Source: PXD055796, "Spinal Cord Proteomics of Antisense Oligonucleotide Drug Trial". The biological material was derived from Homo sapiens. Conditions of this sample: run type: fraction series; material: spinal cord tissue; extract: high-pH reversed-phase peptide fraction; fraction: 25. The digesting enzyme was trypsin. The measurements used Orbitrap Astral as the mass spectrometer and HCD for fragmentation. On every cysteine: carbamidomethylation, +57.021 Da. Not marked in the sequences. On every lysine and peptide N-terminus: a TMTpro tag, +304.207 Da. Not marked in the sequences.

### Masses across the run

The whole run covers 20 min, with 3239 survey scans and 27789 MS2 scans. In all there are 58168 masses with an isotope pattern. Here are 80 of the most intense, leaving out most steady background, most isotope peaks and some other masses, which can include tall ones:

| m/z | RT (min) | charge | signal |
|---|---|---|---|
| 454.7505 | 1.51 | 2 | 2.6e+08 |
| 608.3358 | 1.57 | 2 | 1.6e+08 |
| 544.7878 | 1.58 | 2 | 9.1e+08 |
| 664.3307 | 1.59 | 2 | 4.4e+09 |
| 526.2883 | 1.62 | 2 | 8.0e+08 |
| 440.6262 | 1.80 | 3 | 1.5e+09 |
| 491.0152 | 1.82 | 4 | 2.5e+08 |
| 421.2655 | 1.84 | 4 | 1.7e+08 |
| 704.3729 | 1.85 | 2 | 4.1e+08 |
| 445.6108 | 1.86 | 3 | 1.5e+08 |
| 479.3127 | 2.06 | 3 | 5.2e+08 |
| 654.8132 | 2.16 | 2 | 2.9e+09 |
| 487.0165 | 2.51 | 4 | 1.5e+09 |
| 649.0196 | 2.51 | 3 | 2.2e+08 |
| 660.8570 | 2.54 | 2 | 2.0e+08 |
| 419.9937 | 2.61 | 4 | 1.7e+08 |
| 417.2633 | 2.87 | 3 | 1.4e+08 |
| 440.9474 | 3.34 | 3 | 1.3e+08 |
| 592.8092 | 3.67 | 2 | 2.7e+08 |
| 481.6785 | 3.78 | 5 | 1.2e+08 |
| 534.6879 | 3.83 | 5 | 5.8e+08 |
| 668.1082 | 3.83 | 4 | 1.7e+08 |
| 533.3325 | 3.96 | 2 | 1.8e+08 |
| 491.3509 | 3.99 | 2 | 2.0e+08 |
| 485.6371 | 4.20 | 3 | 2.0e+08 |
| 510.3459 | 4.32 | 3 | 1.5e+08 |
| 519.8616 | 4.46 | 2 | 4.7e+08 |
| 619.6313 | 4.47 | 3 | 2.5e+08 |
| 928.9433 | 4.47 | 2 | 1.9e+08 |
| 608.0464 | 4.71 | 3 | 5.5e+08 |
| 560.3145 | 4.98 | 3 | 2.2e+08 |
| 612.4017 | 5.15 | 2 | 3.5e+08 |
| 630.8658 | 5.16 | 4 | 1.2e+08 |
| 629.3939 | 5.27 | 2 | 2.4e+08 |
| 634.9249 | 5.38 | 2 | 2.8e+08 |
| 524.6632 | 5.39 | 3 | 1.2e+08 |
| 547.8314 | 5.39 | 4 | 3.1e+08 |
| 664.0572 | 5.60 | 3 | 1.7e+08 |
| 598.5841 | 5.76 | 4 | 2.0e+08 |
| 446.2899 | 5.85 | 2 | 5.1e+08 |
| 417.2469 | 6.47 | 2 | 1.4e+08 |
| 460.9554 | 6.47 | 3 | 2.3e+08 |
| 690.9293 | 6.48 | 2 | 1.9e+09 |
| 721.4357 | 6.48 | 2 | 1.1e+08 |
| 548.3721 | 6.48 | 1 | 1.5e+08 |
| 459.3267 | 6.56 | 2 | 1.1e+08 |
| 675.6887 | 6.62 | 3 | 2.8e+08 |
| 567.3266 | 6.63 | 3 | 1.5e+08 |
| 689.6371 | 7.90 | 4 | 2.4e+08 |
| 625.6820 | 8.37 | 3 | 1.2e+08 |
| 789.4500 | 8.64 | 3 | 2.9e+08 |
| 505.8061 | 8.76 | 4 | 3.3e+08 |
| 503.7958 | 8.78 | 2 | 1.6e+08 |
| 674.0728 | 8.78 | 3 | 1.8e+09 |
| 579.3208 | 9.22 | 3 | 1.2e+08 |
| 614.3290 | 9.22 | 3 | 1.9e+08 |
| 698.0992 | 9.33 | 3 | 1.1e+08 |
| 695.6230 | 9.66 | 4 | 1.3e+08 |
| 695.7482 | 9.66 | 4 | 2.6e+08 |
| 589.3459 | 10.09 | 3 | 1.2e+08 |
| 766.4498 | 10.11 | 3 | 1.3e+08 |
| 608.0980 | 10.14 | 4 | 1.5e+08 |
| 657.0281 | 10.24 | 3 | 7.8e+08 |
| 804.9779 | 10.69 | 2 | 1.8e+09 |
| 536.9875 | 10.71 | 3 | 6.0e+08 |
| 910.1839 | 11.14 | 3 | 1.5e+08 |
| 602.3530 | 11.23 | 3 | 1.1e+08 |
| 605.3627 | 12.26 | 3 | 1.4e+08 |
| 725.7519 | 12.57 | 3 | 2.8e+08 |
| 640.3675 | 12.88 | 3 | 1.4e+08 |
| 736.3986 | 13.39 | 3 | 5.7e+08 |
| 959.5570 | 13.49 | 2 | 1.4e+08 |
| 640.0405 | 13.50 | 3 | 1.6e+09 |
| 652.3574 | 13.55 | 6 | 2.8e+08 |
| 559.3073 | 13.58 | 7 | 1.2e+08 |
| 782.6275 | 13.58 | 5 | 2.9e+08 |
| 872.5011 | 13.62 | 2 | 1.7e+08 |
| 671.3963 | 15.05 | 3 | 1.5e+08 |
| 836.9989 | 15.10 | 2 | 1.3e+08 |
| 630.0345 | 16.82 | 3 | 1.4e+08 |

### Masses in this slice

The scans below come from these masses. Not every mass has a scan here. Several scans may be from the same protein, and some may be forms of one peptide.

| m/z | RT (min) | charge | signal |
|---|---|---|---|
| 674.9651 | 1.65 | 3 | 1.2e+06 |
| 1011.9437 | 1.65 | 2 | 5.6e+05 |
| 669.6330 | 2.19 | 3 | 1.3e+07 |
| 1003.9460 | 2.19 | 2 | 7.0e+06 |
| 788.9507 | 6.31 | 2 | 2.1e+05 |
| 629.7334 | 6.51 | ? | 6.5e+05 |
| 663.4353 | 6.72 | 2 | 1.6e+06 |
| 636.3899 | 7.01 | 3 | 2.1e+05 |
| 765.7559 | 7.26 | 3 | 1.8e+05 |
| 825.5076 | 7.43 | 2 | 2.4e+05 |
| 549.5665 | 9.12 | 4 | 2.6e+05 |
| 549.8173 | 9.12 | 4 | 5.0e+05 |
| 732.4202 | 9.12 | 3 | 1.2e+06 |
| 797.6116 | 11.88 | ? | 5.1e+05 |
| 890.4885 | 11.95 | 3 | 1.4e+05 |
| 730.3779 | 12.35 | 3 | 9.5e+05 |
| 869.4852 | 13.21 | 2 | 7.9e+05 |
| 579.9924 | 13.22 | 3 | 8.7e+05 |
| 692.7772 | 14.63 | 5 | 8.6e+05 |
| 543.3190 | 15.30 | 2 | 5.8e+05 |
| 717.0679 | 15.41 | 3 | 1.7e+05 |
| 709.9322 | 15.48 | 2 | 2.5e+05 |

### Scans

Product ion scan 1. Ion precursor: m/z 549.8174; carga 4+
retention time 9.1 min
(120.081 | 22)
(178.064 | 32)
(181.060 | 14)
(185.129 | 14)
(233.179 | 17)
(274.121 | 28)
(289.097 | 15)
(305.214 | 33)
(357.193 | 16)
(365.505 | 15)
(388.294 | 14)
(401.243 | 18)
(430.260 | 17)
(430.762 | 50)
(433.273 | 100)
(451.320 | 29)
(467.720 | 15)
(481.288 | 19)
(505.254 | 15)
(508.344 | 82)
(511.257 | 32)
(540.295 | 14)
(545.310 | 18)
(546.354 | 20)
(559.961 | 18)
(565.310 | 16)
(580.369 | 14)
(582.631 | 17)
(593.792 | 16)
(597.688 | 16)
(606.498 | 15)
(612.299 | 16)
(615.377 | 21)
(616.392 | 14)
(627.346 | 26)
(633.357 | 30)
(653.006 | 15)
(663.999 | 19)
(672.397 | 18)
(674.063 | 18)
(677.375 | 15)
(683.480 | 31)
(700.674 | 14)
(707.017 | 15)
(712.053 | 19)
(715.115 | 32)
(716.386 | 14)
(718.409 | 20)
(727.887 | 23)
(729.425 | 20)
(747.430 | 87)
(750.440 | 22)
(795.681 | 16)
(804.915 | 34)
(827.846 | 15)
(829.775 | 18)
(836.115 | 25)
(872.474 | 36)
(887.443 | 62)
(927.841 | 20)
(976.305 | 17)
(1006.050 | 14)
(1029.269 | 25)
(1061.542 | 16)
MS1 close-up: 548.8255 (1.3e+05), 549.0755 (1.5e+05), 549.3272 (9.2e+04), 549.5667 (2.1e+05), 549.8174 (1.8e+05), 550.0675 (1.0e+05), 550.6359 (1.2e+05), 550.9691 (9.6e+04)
Match: QLSNLALLCQNQGK picked at isotope +1
Posterior probability: 90%
From: Kinesin light chain 2 (KLC2, Q9H0B6)
Peak identities:
| m/z | ion |
|---|---|
| 305.214 | tag ion |
| 433.273 | b1 |
| 451.320 | y1 |
| 508.344 | y2 |
| 511.257 | y6-NH3^2+ |
| 545.310 | precursor-NH3^4+ |
| 546.354 | b2 |
| 615.377 | b3-H2O |
| 729.425 | b4-H2O |
| 747.430 | b4 |
| 750.440 | y4 |

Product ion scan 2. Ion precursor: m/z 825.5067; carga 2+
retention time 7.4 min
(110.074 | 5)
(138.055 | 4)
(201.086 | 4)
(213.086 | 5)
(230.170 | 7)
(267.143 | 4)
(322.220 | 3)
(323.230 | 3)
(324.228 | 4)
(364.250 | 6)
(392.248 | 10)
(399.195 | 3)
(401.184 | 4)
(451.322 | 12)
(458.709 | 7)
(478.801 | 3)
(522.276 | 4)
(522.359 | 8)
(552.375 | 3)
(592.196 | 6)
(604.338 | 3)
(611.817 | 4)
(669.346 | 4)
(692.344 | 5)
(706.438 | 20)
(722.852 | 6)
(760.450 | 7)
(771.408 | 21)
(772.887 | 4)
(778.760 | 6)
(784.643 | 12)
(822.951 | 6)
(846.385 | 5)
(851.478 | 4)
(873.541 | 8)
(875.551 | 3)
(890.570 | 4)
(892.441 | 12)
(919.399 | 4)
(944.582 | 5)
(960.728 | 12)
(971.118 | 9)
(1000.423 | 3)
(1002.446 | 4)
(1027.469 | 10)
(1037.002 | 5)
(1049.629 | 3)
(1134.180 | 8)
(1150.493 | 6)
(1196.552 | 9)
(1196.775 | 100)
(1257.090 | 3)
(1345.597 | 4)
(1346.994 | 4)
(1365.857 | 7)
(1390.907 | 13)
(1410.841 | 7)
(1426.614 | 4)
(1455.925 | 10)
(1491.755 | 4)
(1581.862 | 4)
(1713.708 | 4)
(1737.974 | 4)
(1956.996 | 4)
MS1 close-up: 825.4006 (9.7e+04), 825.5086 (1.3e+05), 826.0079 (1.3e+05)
Match: SPISALAPTGK
Posterior probability: 65%
From: Vesicle-associated membrane protein-associated protein B/C (VAPB, O95292), if the peptide is right
Peak identities:
| m/z | ion |
|---|---|
| 364.250 | a1 |
| 392.248 | b1 |
| 451.322 | y1 |
| 706.438 | y4 |
| 760.450 | b5 |
| 873.541 | b6 |
| 890.570 | y6 |
| 944.582 | b7 |

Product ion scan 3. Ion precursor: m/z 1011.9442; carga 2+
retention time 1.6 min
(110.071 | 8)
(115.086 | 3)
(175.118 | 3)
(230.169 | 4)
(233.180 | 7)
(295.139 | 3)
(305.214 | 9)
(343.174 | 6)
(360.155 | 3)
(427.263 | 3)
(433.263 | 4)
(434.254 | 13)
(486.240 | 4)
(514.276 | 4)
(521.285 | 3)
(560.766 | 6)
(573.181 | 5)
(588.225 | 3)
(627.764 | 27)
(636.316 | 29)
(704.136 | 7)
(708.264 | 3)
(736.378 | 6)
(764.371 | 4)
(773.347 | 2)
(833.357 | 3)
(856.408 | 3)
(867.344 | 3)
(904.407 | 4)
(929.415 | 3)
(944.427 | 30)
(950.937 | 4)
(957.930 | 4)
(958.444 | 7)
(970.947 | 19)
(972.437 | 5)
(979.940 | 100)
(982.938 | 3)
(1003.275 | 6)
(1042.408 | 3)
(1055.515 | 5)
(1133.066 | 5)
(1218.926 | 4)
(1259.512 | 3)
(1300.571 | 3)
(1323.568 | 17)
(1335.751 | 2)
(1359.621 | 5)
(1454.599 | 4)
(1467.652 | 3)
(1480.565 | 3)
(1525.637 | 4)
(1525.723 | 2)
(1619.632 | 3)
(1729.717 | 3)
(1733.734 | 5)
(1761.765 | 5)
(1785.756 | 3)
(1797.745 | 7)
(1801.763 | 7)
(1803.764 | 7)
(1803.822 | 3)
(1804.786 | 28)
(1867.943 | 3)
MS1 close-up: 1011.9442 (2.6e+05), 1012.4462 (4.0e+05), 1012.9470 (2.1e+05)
Match: ESDQGAYTCEAM[Oxidation]NAR
Posterior probability: 90%
From: Basement membrane-specific heparan sulfate proteoglycan core protein (HSPG2, P98160)
Peak identities:
| m/z | ion |
|---|---|
| 175.118 | y1 |
| 305.214 | tag ion |
| 343.174 | y3-NH3 |
| 434.254 | b1 |
| 514.276 | y5-CH4SO |
| 521.285 | b2 |
| 636.316 | b3 |
| 736.378 | a4 |
| 764.371 | b4 |
| 867.344 | y7 |
| 979.940 | precursor-CH4SO^2+ |
| 1259.512 | y11 |
| 1323.568 | y12-CH4SO |
| 1525.637 | y14-CH4SO |

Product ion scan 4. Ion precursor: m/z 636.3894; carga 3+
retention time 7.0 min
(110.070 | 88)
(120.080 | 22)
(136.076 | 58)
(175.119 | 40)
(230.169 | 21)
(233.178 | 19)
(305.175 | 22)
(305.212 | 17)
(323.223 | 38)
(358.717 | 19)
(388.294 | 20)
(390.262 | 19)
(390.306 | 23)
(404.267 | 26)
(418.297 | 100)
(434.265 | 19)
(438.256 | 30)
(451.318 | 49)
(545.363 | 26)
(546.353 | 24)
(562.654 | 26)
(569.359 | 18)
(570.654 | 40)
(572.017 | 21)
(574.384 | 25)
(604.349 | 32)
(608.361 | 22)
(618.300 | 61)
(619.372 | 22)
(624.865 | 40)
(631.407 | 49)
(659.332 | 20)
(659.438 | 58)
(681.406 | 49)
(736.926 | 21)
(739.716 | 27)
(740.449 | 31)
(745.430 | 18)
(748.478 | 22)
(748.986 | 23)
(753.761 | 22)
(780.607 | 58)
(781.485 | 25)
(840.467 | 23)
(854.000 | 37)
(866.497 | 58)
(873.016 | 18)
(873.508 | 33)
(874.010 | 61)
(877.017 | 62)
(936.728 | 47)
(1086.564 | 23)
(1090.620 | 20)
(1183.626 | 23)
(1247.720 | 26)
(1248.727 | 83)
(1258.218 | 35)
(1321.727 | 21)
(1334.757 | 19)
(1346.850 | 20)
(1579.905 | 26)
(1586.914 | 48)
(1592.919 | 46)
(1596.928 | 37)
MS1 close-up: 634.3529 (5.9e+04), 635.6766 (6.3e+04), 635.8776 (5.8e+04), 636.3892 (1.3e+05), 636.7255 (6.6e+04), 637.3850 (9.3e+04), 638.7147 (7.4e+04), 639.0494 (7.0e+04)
Match: LQLPAGLESSKR
Posterior probability: 90%
From: Protein FAM171A1 (FAM171A1, Q5VUB5)
Peak identities:
| m/z | ion |
|---|---|
| 175.119 | y1 |
| 305.212 | tag ion |
| 390.306 | a1 |
| 418.297 | b1 |
| 546.353 | b2 |
| 624.865 | y9^2+ |
| 659.438 | b3 |
| 681.406 | y10^2+ |
| 736.926 | y11-NH3^2+ |
| 745.430 | y11^2+ |
| 781.485 | y4 |
| 1248.727 | y9 |

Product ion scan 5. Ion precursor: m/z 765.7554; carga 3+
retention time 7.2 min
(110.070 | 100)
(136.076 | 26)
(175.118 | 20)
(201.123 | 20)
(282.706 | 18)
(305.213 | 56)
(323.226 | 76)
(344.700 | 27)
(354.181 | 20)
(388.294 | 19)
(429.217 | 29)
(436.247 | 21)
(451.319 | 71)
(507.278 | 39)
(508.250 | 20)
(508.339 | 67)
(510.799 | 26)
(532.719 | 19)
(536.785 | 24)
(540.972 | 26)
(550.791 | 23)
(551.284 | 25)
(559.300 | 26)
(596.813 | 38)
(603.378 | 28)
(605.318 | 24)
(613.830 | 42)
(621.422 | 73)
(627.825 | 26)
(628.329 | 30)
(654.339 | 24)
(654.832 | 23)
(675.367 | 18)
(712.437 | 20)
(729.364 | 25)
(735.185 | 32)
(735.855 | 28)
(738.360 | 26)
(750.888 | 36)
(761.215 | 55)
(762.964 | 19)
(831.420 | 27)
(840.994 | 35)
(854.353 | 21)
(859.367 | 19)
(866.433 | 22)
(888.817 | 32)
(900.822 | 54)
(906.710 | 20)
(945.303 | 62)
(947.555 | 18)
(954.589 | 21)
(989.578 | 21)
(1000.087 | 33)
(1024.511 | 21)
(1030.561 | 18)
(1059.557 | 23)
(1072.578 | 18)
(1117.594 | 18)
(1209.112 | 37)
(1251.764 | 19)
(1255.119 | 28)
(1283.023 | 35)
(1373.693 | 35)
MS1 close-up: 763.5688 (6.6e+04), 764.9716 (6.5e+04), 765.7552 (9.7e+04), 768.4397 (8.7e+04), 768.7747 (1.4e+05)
Match: NLAANAGNSHAMAFLGK
Posterior probability: 70%
From: Protein sel-1 homolog 1 (SEL1L, Q9UBV2), if the peptide is right
Peak identities:
| m/z | ion |
|---|---|
| 110.070 | immonium H |
| 305.213 | tag ion |
| 451.319 | y1 |
| 508.339 | y2 |
| 603.378 | b3 |
| 621.422 | y3 |
| 627.825 | b10^2+ |
| 628.329 | b10^2+ 13C |
| 654.339 | b11-H2O^2+ |
| 654.832 | b11-NH3^2+ |
| 1030.561 | b8 |
| 1117.594 | b9 |

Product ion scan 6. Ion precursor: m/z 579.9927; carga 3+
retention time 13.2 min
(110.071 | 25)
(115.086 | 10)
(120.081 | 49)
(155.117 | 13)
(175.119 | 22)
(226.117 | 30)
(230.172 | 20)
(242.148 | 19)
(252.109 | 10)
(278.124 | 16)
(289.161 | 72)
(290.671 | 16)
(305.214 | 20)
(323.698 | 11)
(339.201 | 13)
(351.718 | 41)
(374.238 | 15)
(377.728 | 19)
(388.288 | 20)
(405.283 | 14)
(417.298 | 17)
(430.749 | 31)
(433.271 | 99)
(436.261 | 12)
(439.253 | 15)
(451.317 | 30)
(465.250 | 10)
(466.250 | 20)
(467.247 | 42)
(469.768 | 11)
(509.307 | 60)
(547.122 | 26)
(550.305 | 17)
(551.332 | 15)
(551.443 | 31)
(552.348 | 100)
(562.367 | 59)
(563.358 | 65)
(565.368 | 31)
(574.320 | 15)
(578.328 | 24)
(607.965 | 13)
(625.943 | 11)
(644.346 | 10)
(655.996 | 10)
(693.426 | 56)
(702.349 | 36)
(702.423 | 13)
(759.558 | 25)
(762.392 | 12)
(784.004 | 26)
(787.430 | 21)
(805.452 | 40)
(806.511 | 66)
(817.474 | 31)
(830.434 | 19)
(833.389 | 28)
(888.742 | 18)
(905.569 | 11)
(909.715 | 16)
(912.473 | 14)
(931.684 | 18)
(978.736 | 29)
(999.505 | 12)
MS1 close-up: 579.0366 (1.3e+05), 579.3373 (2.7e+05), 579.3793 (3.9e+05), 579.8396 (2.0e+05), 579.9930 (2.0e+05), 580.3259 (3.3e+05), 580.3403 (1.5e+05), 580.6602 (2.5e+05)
Match: QFILVMNALDNR
Posterior probability: 99%
From: SUMO-activating enzyme subunit 2 (UBA2, Q9UBT2)
Peak identities:
| m/z | ion |
|---|---|
| 120.081 | immonium F |
| 175.119 | y1 |
| 289.161 | y2 |
| 305.214 | tag ion |
| 405.283 | a1 |
| 433.271 | b1 |
| 552.348 | a2 |
| 574.320 | precursor-NH3^3+ |
| 644.346 | y11-H2O^2+ |
| 693.426 | b3 |
| 702.349 | y6 |
| 806.511 | b4 |
| 833.389 | y7 |
| 905.569 | b5 |

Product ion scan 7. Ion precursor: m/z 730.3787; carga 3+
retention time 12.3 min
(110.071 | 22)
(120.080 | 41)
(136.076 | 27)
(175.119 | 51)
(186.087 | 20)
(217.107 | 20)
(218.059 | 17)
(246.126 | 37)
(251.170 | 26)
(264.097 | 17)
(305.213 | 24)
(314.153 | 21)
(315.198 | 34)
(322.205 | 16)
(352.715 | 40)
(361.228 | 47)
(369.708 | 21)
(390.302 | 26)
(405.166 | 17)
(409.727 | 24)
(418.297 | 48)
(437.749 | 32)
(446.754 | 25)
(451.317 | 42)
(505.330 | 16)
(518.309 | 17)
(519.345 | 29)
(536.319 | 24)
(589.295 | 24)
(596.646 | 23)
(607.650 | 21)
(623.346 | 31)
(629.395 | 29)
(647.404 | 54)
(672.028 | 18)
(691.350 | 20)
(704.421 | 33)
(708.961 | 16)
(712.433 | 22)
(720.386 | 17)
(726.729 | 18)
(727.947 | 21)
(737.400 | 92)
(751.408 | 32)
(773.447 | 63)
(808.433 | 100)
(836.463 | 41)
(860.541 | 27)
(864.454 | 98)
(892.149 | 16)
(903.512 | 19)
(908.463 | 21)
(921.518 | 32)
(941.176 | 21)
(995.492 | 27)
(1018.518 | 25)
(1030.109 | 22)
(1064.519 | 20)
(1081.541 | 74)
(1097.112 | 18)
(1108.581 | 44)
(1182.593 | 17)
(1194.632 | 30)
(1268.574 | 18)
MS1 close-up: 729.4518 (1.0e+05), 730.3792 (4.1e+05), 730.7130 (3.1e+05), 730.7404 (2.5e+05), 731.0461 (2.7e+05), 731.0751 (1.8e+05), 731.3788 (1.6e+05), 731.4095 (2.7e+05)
Match: LTQGCMLCLGQSTFLR
Posterior probability: 99%
From: Pleckstrin homology-like domain family B member 1 (PHLDB1, Q86UU1)
Peak identities:
| m/z | ion |
|---|---|
| 120.080 | immonium F |
| 175.119 | y1 |
| 186.087 | QG internal |
| 218.059 | GC internal |
| 305.213 | tag ion |
| 390.302 | a1 |
| 418.297 | b1 |
| 518.309 | y4-H2O |
| 519.345 | b2 |
| 536.319 | y4 |
| 623.346 | y5 |
| 629.395 | b3-H2O |
| 647.404 | b3 |
| 704.421 | b4 |
| 751.408 | y6 |
| 808.433 | y7 |
| 836.463 | a5 |
| 864.454 | b5 |
| 903.512 | y8-H2O |
| 921.518 | y8 |
| 995.492 | b6 |
| 1064.519 | y9-NH3 |
| 1081.541 | y9 |
| 1108.581 | b7 |
| 1194.632 | y10 |

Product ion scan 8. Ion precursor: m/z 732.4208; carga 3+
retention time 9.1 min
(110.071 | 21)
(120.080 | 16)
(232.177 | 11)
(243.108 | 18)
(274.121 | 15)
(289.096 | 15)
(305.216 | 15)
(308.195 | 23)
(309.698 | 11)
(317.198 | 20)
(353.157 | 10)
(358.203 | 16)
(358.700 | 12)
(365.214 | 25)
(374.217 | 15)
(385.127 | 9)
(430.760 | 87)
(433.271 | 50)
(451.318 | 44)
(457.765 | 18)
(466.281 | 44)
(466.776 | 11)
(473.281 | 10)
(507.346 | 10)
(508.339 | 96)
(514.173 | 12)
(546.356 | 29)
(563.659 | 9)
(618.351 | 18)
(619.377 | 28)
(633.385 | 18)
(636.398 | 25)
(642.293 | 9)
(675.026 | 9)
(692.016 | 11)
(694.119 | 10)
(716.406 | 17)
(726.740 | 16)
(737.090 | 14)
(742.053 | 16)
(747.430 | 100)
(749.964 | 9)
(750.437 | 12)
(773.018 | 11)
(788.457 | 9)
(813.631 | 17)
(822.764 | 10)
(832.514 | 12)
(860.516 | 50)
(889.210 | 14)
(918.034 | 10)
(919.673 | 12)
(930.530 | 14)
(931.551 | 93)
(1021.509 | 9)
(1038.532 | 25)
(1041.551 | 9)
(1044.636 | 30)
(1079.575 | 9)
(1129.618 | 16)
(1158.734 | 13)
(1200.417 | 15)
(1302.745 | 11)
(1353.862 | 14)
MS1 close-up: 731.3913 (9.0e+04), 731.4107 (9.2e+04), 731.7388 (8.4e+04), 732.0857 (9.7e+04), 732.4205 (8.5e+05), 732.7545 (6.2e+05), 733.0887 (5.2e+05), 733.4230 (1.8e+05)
Match: QLSNLALLCQNQGK
Posterior probability: 99%
From: Kinesin light chain 2 (KLC2, Q9H0B6)
Peak identities:
| m/z | ion |
|---|---|
| 243.108 | QN internal |
| 274.121 | LC internal |
| 289.096 | CQ internal |
| 305.216 | tag ion |
| 433.271 | b1 |
| 451.318 | y1 |
| 508.339 | y2 |
| 546.356 | b2 |
| 619.377 | y3-NH3 |
| 633.385 | b3 |
| 636.398 | y3 |
| 716.406 | y10-NH3^2+ |
| 726.740 | precursor-NH3^3+ |
| 747.430 | b4 |
| 750.437 | y4 |
| 832.514 | a5 |
| 860.516 | b5 |
| 931.551 | b6 |
| 1021.509 | y6-NH3 |
| 1038.532 | y6 |
| 1044.636 | b7 |

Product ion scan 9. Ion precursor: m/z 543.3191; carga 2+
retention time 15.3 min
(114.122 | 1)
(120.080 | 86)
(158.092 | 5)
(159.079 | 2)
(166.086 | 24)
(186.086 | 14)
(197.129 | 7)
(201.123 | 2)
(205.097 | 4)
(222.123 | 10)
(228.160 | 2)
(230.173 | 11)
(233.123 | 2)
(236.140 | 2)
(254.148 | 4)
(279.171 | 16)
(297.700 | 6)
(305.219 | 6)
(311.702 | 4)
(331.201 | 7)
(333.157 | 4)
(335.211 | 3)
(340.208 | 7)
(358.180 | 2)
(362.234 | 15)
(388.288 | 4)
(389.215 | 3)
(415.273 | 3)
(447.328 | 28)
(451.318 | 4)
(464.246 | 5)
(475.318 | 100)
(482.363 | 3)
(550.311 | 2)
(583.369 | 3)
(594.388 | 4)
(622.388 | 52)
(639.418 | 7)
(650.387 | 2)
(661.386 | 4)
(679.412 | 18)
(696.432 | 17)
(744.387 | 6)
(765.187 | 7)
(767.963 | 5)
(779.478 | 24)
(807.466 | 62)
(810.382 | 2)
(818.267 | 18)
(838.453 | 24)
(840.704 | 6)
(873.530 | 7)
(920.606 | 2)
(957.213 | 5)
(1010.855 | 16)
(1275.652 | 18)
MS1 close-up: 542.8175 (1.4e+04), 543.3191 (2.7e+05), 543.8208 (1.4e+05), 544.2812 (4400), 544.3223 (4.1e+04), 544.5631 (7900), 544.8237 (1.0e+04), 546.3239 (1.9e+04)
Match: GLFGQLF
Posterior probability: 98%
From: Ubiquitin-like modifier-activating enzyme 1 (UBA1, P22314)
Peak identities:
| m/z | ion |
|---|---|
| 120.080 | immonium F |
| 158.092 | GQ-CO internal |
| 166.086 | y1 |
| 186.086 | GQ internal |
| 205.097 | FG internal |
| 279.171 | y2 |
| 333.157 | FGQ internal |
| 362.234 | b1 |
| 389.215 | y3-H2O |
| 447.328 | a2 |
| 464.246 | y4 |
| 475.318 | b2 |
| 594.388 | a3 |
| 622.388 | b3 |
| 661.386 | b4-H2O |
| 679.412 | b4 |
| 779.478 | a5 |
| 807.466 | b5 |

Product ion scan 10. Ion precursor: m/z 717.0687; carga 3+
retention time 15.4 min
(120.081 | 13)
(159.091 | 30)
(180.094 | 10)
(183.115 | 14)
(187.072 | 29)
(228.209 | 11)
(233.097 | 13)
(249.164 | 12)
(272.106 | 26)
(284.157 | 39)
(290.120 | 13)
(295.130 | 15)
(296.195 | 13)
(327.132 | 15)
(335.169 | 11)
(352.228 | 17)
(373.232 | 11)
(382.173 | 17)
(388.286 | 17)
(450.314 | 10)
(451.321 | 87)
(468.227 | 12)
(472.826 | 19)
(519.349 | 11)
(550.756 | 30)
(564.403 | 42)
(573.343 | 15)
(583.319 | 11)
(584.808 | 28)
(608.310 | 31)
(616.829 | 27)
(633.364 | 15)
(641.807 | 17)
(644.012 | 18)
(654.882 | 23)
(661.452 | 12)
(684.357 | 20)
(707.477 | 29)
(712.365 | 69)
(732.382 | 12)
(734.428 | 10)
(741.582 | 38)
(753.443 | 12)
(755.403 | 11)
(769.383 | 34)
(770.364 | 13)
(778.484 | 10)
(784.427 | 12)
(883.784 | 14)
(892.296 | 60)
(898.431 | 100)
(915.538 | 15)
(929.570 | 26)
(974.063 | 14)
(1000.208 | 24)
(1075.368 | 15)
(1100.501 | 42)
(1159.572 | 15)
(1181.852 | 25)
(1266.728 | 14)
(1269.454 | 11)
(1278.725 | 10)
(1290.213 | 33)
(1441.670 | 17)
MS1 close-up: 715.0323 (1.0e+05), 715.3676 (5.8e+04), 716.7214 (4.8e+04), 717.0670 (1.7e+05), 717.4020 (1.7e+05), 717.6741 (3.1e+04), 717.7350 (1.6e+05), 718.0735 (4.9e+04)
Match: MFEGEMASLTAILK
Posterior probability: 99%
From: Ketosamine-3-kinase (FN3KRP, Q9HA64)
Peak identities:
| m/z | ion |
|---|---|
| 120.081 | immonium F |
| 451.321 | y1 |
| 472.826 | y6-H2O^2+ |
| 564.403 | y2 |
| 583.319 | b2 |
| 712.365 | b3 |
| 769.383 | b4 |
| 898.431 | b5 |
| 1100.501 | b7 |

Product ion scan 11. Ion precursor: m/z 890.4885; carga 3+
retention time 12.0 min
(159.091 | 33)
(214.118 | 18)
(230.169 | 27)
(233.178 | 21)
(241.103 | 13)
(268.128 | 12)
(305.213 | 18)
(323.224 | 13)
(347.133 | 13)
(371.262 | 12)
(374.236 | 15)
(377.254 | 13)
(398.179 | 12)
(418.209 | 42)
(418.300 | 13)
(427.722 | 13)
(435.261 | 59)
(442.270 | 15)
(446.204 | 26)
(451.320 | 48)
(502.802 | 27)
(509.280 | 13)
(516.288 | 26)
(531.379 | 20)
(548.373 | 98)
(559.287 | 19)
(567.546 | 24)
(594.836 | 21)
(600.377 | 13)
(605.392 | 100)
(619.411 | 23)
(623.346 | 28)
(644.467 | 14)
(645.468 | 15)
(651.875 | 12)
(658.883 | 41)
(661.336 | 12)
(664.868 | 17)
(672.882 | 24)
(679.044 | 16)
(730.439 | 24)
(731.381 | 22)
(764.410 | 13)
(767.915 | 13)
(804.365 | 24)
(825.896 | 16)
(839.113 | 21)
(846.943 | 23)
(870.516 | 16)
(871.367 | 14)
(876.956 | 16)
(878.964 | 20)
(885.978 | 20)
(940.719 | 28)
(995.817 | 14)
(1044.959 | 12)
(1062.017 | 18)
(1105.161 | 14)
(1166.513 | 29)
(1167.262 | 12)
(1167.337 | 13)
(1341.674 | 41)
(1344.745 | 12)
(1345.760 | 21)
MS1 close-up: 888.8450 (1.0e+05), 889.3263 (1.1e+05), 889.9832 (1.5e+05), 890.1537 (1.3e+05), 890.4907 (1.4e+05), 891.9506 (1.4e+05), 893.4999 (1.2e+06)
Match: HSVLQYVGGVMSVEMQAPK picked at isotope +1
Posterior probability: 99%
From: FGGY carbohydrate kinase domain-containing protein (FGGY, Q96C11)
Peak identities:
| m/z | ion |
|---|---|
| 214.118 | VGG internal |
| 305.213 | tag ion |
| 374.236 | y4^2+ |
| 435.261 | b5^2+ |
| 442.270 | b1 |
| 451.320 | y1 |
| 548.373 | y2 |
| 594.836 | b8^2+ |
| 600.377 | a3 |
| 619.411 | y3 |
| 623.346 | b9^2+ |
| 672.882 | b10^2+ |
| 730.439 | y4-NH3 |
| 1344.745 | b10 |

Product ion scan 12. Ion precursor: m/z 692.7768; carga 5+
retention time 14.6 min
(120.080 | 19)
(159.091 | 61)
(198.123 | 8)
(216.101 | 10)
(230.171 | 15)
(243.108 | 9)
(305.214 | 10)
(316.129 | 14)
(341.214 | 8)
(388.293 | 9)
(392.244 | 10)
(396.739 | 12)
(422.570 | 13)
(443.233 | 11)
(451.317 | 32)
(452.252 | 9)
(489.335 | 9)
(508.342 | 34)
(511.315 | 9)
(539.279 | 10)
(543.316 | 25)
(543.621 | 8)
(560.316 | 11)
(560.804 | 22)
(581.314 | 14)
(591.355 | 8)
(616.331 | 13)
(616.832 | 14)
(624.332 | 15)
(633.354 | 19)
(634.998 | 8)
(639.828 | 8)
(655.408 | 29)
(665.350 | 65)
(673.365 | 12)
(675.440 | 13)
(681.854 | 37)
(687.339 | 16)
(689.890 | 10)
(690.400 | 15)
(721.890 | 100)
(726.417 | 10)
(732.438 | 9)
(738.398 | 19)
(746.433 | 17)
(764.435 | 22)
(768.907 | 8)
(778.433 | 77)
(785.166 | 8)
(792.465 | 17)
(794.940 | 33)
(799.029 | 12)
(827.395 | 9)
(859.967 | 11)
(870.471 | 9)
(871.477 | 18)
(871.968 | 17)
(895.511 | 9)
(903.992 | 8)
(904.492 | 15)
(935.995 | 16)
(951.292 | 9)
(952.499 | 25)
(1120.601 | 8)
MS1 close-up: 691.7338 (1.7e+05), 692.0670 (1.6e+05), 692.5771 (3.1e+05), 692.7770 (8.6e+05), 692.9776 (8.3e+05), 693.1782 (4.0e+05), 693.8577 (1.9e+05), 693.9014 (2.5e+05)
Match: SM[Oxidation]GGKEDLIWELLNQAQEHFGK picked at isotope +1
Posterior probability: 99%
From: Serotransferrin (TF, P02787)
Peak identities:
| m/z | ion |
|---|---|
| 120.080 | immonium F |
| 159.091 | immonium W |
| 243.108 | NQ internal |
| 305.214 | tag ion |
| 316.129 | WE internal |
| 341.214 | LLN internal |
| 392.244 | b1 |
| 396.739 | y4^2+ |
| 451.317 | y1 |
| 452.252 | y5-H2O^2+ |
| 508.342 | y2 |
| 539.279 | b2 |
| 543.316 | b5^2+ |
| 560.804 | y7^2+ |
| 655.408 | y3 |
| 665.350 | b7^2+ |
| 681.854 | y9^2+ |
| 721.890 | b8^2+ |
| 738.398 | y10^2+ |
| 778.433 | b9^2+ |
| 792.465 | y4 |
| 794.940 | y11^2+ |
| 871.477 | b10^2+ |
| 935.995 | b11^2+ |
| 952.499 | y13^2+ |
| 1120.601 | y7 |

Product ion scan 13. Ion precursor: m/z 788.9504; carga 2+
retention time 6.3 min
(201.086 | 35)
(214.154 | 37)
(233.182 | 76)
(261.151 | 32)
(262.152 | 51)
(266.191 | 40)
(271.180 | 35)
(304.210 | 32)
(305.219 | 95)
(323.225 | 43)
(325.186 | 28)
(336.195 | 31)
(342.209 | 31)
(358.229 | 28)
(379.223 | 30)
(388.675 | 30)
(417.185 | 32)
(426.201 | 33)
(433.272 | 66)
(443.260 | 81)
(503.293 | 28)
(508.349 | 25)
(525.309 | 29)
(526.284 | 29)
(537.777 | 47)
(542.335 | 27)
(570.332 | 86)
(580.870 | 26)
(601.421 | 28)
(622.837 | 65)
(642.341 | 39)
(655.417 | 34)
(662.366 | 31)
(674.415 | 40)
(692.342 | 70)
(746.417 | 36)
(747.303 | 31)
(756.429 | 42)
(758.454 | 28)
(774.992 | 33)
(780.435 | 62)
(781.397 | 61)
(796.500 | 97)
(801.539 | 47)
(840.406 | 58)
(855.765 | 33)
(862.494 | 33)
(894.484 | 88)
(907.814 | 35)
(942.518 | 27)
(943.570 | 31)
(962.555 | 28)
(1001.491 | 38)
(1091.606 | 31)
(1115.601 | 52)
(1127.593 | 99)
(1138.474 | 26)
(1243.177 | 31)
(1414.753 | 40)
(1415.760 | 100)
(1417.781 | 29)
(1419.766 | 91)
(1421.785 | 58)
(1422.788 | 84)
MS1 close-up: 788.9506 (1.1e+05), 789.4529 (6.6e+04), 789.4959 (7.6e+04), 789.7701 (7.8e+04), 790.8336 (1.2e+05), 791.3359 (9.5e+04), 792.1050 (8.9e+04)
Match: QHLLFMSQIR
Posterior probability: 99%
From: Kinesin light chain 2 (KLC2, Q9H0B6)
Peak identities:
| m/z | ion |
|---|---|
| 433.272 | b1 |
| 503.293 | y4 |
| 542.335 | a2 |
| 570.332 | b2 |
| 655.417 | a3 |
| 780.435 | precursor-NH3^2+ |
| 781.397 | y6 |
| 796.500 | b4 |
| 894.484 | y7 |
| 943.570 | b5 |
| 1127.593 | y9-NH3 |

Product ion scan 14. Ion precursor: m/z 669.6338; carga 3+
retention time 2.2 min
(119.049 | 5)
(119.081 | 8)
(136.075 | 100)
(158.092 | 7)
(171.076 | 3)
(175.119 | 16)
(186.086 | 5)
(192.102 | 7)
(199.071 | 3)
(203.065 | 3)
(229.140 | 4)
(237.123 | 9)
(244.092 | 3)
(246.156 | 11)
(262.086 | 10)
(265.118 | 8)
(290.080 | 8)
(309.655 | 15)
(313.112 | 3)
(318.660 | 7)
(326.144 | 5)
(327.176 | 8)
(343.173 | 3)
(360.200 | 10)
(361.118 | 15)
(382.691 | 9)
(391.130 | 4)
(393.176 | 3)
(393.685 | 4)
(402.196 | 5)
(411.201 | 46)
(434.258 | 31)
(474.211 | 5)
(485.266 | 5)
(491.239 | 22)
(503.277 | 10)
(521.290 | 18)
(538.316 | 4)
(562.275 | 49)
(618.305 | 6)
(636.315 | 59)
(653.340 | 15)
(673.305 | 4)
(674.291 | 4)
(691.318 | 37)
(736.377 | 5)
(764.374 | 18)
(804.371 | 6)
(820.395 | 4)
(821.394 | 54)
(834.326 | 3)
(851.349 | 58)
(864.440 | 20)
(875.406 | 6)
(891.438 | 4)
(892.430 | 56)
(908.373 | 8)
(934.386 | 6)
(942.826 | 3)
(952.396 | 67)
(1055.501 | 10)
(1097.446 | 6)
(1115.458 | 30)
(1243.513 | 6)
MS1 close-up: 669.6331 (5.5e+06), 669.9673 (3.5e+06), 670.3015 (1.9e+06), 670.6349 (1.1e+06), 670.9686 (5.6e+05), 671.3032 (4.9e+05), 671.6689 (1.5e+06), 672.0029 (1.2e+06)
Compared with scan 3, the neutral mass is about 15.99 Da lighter. Recurring here: that scan's b1, b2, b3, b4 and y1. Moved by the same mass: that scan's y7 to 851.349, y11 to 1243.513.
Match: ESDQGAYTCEAMNAR
Posterior probability: 99%
From: Basement membrane-specific heparan sulfate proteoglycan core protein (HSPG2, P98160)
Peak identities:
| m/z | ion |
|---|---|
| 136.075 | immonium Y |
| 158.092 | y1-NH3 |
| 175.119 | y1 |
| 186.086 | QG internal |
| 203.065 | SD internal |
| 237.123 | YT-CO internal |
| 244.092 | DQ internal |
| 246.156 | y2 |
| 262.086 | TC internal |
| 265.118 | YT internal |
| 290.080 | CE internal |
| 343.173 | y3-NH3 |
| 360.200 | y3 |
| 361.118 | CEA internal |
| 391.130 | TCE internal |
| 393.176 | GAYT internal |
| 434.258 | b1 |
| 474.211 | y4-NH3 |
| 491.239 | y4 |
| 503.277 | b2-H2O |
| 521.290 | b2 |
| 562.275 | y5 |
| 618.305 | b3-H2O |
| 636.315 | b3 |
| 673.305 | y6-H2O |
| 674.291 | y6-NH3 |
| 691.318 | y6 |
| 736.377 | a4 |
| 764.374 | b4 |
| 804.371 | b5-NH3 |
| 821.394 | b5 |
| 834.326 | y7-NH3 |
| 851.349 | y7 |
| 864.440 | a6 |
| 875.406 | b6-NH3 |
| 892.430 | b6 |
| 934.386 | y8-H2O |
| 952.396 | y8 |
| 1055.501 | b7 |
| 1097.446 | y9-H2O |
| 1115.458 | y9 |
| 1243.513 | y11 |

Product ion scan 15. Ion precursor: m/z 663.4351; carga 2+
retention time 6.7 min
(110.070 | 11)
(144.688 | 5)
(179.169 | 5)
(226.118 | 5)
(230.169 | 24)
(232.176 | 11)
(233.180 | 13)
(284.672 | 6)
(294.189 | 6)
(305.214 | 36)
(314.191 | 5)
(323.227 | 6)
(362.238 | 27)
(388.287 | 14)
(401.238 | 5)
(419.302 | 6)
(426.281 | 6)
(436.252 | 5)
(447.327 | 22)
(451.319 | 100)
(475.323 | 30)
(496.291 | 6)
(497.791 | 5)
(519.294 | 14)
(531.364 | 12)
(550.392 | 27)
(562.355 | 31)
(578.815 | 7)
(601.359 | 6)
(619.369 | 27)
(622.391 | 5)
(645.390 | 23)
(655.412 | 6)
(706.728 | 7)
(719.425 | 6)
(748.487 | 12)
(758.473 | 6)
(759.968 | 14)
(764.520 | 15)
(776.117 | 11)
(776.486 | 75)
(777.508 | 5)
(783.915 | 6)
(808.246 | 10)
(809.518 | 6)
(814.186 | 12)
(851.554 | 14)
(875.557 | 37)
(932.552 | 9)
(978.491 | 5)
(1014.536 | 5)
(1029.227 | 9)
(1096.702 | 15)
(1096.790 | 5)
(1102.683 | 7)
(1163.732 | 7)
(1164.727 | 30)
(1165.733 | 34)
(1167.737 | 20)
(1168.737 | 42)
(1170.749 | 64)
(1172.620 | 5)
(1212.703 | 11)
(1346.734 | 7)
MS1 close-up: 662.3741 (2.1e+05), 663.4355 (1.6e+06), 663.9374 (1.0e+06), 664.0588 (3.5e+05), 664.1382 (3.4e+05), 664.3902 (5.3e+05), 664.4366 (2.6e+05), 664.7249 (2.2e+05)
Match: GLSTLVK
Posterior probability: 40%
From: Rab GTPase-activating protein 1-like (RABGAP1L, Q5R372), if the peptide is right
Peak identities:
| m/z | ion |
|---|---|
| 305.214 | tag ion |
| 362.238 | b1 |
| 426.281 | y5^2+ |
| 447.327 | a2 |
| 451.319 | y1 |
| 475.323 | b2 |
| 550.392 | y2 |
| 562.355 | b3 |
| 645.390 | b4-H2O |
| 748.487 | a5 |
| 758.473 | b5-H2O |
| 764.520 | y4 |
| 776.486 | b5 |
| 851.554 | y5 |
| 875.557 | b6 |

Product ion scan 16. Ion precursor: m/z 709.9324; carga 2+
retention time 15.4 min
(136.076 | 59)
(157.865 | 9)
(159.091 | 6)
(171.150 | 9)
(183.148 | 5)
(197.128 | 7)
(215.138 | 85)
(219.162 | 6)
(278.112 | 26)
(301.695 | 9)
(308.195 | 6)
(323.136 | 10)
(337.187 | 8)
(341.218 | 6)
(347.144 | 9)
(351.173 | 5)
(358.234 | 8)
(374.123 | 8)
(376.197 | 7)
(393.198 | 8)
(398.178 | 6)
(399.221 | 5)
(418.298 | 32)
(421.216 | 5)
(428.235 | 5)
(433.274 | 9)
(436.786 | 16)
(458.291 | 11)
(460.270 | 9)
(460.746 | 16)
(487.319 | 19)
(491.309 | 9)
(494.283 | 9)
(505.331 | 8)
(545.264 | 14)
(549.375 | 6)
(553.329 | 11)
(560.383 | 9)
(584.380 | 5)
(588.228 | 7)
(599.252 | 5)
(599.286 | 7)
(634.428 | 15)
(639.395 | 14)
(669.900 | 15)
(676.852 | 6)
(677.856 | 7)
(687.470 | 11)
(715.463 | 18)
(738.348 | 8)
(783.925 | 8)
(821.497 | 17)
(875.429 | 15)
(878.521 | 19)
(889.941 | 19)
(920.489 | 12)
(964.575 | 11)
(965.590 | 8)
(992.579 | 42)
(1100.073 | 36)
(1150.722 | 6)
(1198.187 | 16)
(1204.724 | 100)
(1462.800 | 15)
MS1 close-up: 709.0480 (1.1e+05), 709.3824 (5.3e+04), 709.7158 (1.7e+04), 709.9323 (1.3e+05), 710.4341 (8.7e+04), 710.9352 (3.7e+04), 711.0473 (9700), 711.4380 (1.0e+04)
Match: LSPIYNLVPV
Posterior probability: 99%
From: Complement component C9 (C9, P02748)
Peak identities:
| m/z | ion |
|---|---|
| 136.076 | immonium Y |
| 197.128 | y2-H2O |
| 215.138 | y2 |
| 278.112 | YN internal |
| 418.298 | b1 |
| 487.319 | b2-H2O |
| 505.331 | b2 |
| 584.380 | b3-H2O |
| 687.470 | a4 |
| 715.463 | b4 |
| 878.521 | b5 |
| 964.575 | a6 |
| 992.579 | b6 |
| 1204.724 | b8 |

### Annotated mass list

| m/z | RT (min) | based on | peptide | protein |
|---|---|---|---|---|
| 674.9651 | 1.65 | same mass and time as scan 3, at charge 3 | ESDQGAYTCEAM[Oxidation]NAR | HSPG2 |
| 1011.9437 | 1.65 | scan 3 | ESDQGAYTCEAM[Oxidation]NAR | HSPG2 |
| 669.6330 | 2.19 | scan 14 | ESDQGAYTCEAMNAR | HSPG2 |
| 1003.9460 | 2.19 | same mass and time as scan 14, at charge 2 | ESDQGAYTCEAMNAR | HSPG2 |
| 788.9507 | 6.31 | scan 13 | QHLLFMSQIR | KLC2 |
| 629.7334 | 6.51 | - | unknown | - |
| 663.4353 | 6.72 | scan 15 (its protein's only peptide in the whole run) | GLSTLVK (only a guess) | RABGAP1L, if the peptide is right (rests on one peptide) |
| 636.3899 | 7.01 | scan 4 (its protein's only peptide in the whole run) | LQLPAGLESSKR | FAM171A1 (rests on one peptide) |
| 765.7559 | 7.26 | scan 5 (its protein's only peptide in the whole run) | NLAANAGNSHAMAFLGK (uncertain) | SEL1L, if the peptide is right (rests on one peptide) |
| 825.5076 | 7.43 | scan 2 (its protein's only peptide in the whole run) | SPISALAPTGK (uncertain) | VAPB, if the peptide is right (rests on one peptide) |
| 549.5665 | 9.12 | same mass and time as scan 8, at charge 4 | QLSNLALLCQNQGK | KLC2 |
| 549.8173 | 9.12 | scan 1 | QLSNLALLCQNQGK picked at isotope +1 | KLC2 |
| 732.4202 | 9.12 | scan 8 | QLSNLALLCQNQGK | KLC2 |
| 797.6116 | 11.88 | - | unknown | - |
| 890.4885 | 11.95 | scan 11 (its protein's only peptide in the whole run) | HSVLQYVGGVMSVEMQAPK picked at isotope +1 | FGGY (rests on one peptide) |
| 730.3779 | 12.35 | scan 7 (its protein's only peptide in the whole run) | LTQGCMLCLGQSTFLR | PHLDB1 (rests on one peptide) |
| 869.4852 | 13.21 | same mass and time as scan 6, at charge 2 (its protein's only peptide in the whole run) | QFILVMNALDNR | UBA2 (rests on one peptide) |
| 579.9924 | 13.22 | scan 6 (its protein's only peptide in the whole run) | QFILVMNALDNR | UBA2 (rests on one peptide) |
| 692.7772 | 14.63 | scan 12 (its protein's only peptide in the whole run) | SM[Oxidation]GGKEDLIWELLNQAQEHFGK picked at isotope +1 | TF (rests on one peptide) |
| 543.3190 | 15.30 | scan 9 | GLFGQLF | UBA1 |
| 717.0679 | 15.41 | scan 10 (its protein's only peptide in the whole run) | MFEGEMASLTAILK | FN3KRP (rests on one peptide) |
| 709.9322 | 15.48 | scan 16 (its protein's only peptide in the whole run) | LSPIYNLVPV | C9 (rests on one peptide) |

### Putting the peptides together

- Scans 1, 8 and 13: 2 peptides of Kinesin light chain 2 (KLC2, Q9H0B6). These scans cover residues 135-144 and 326-339 of its 622 residues.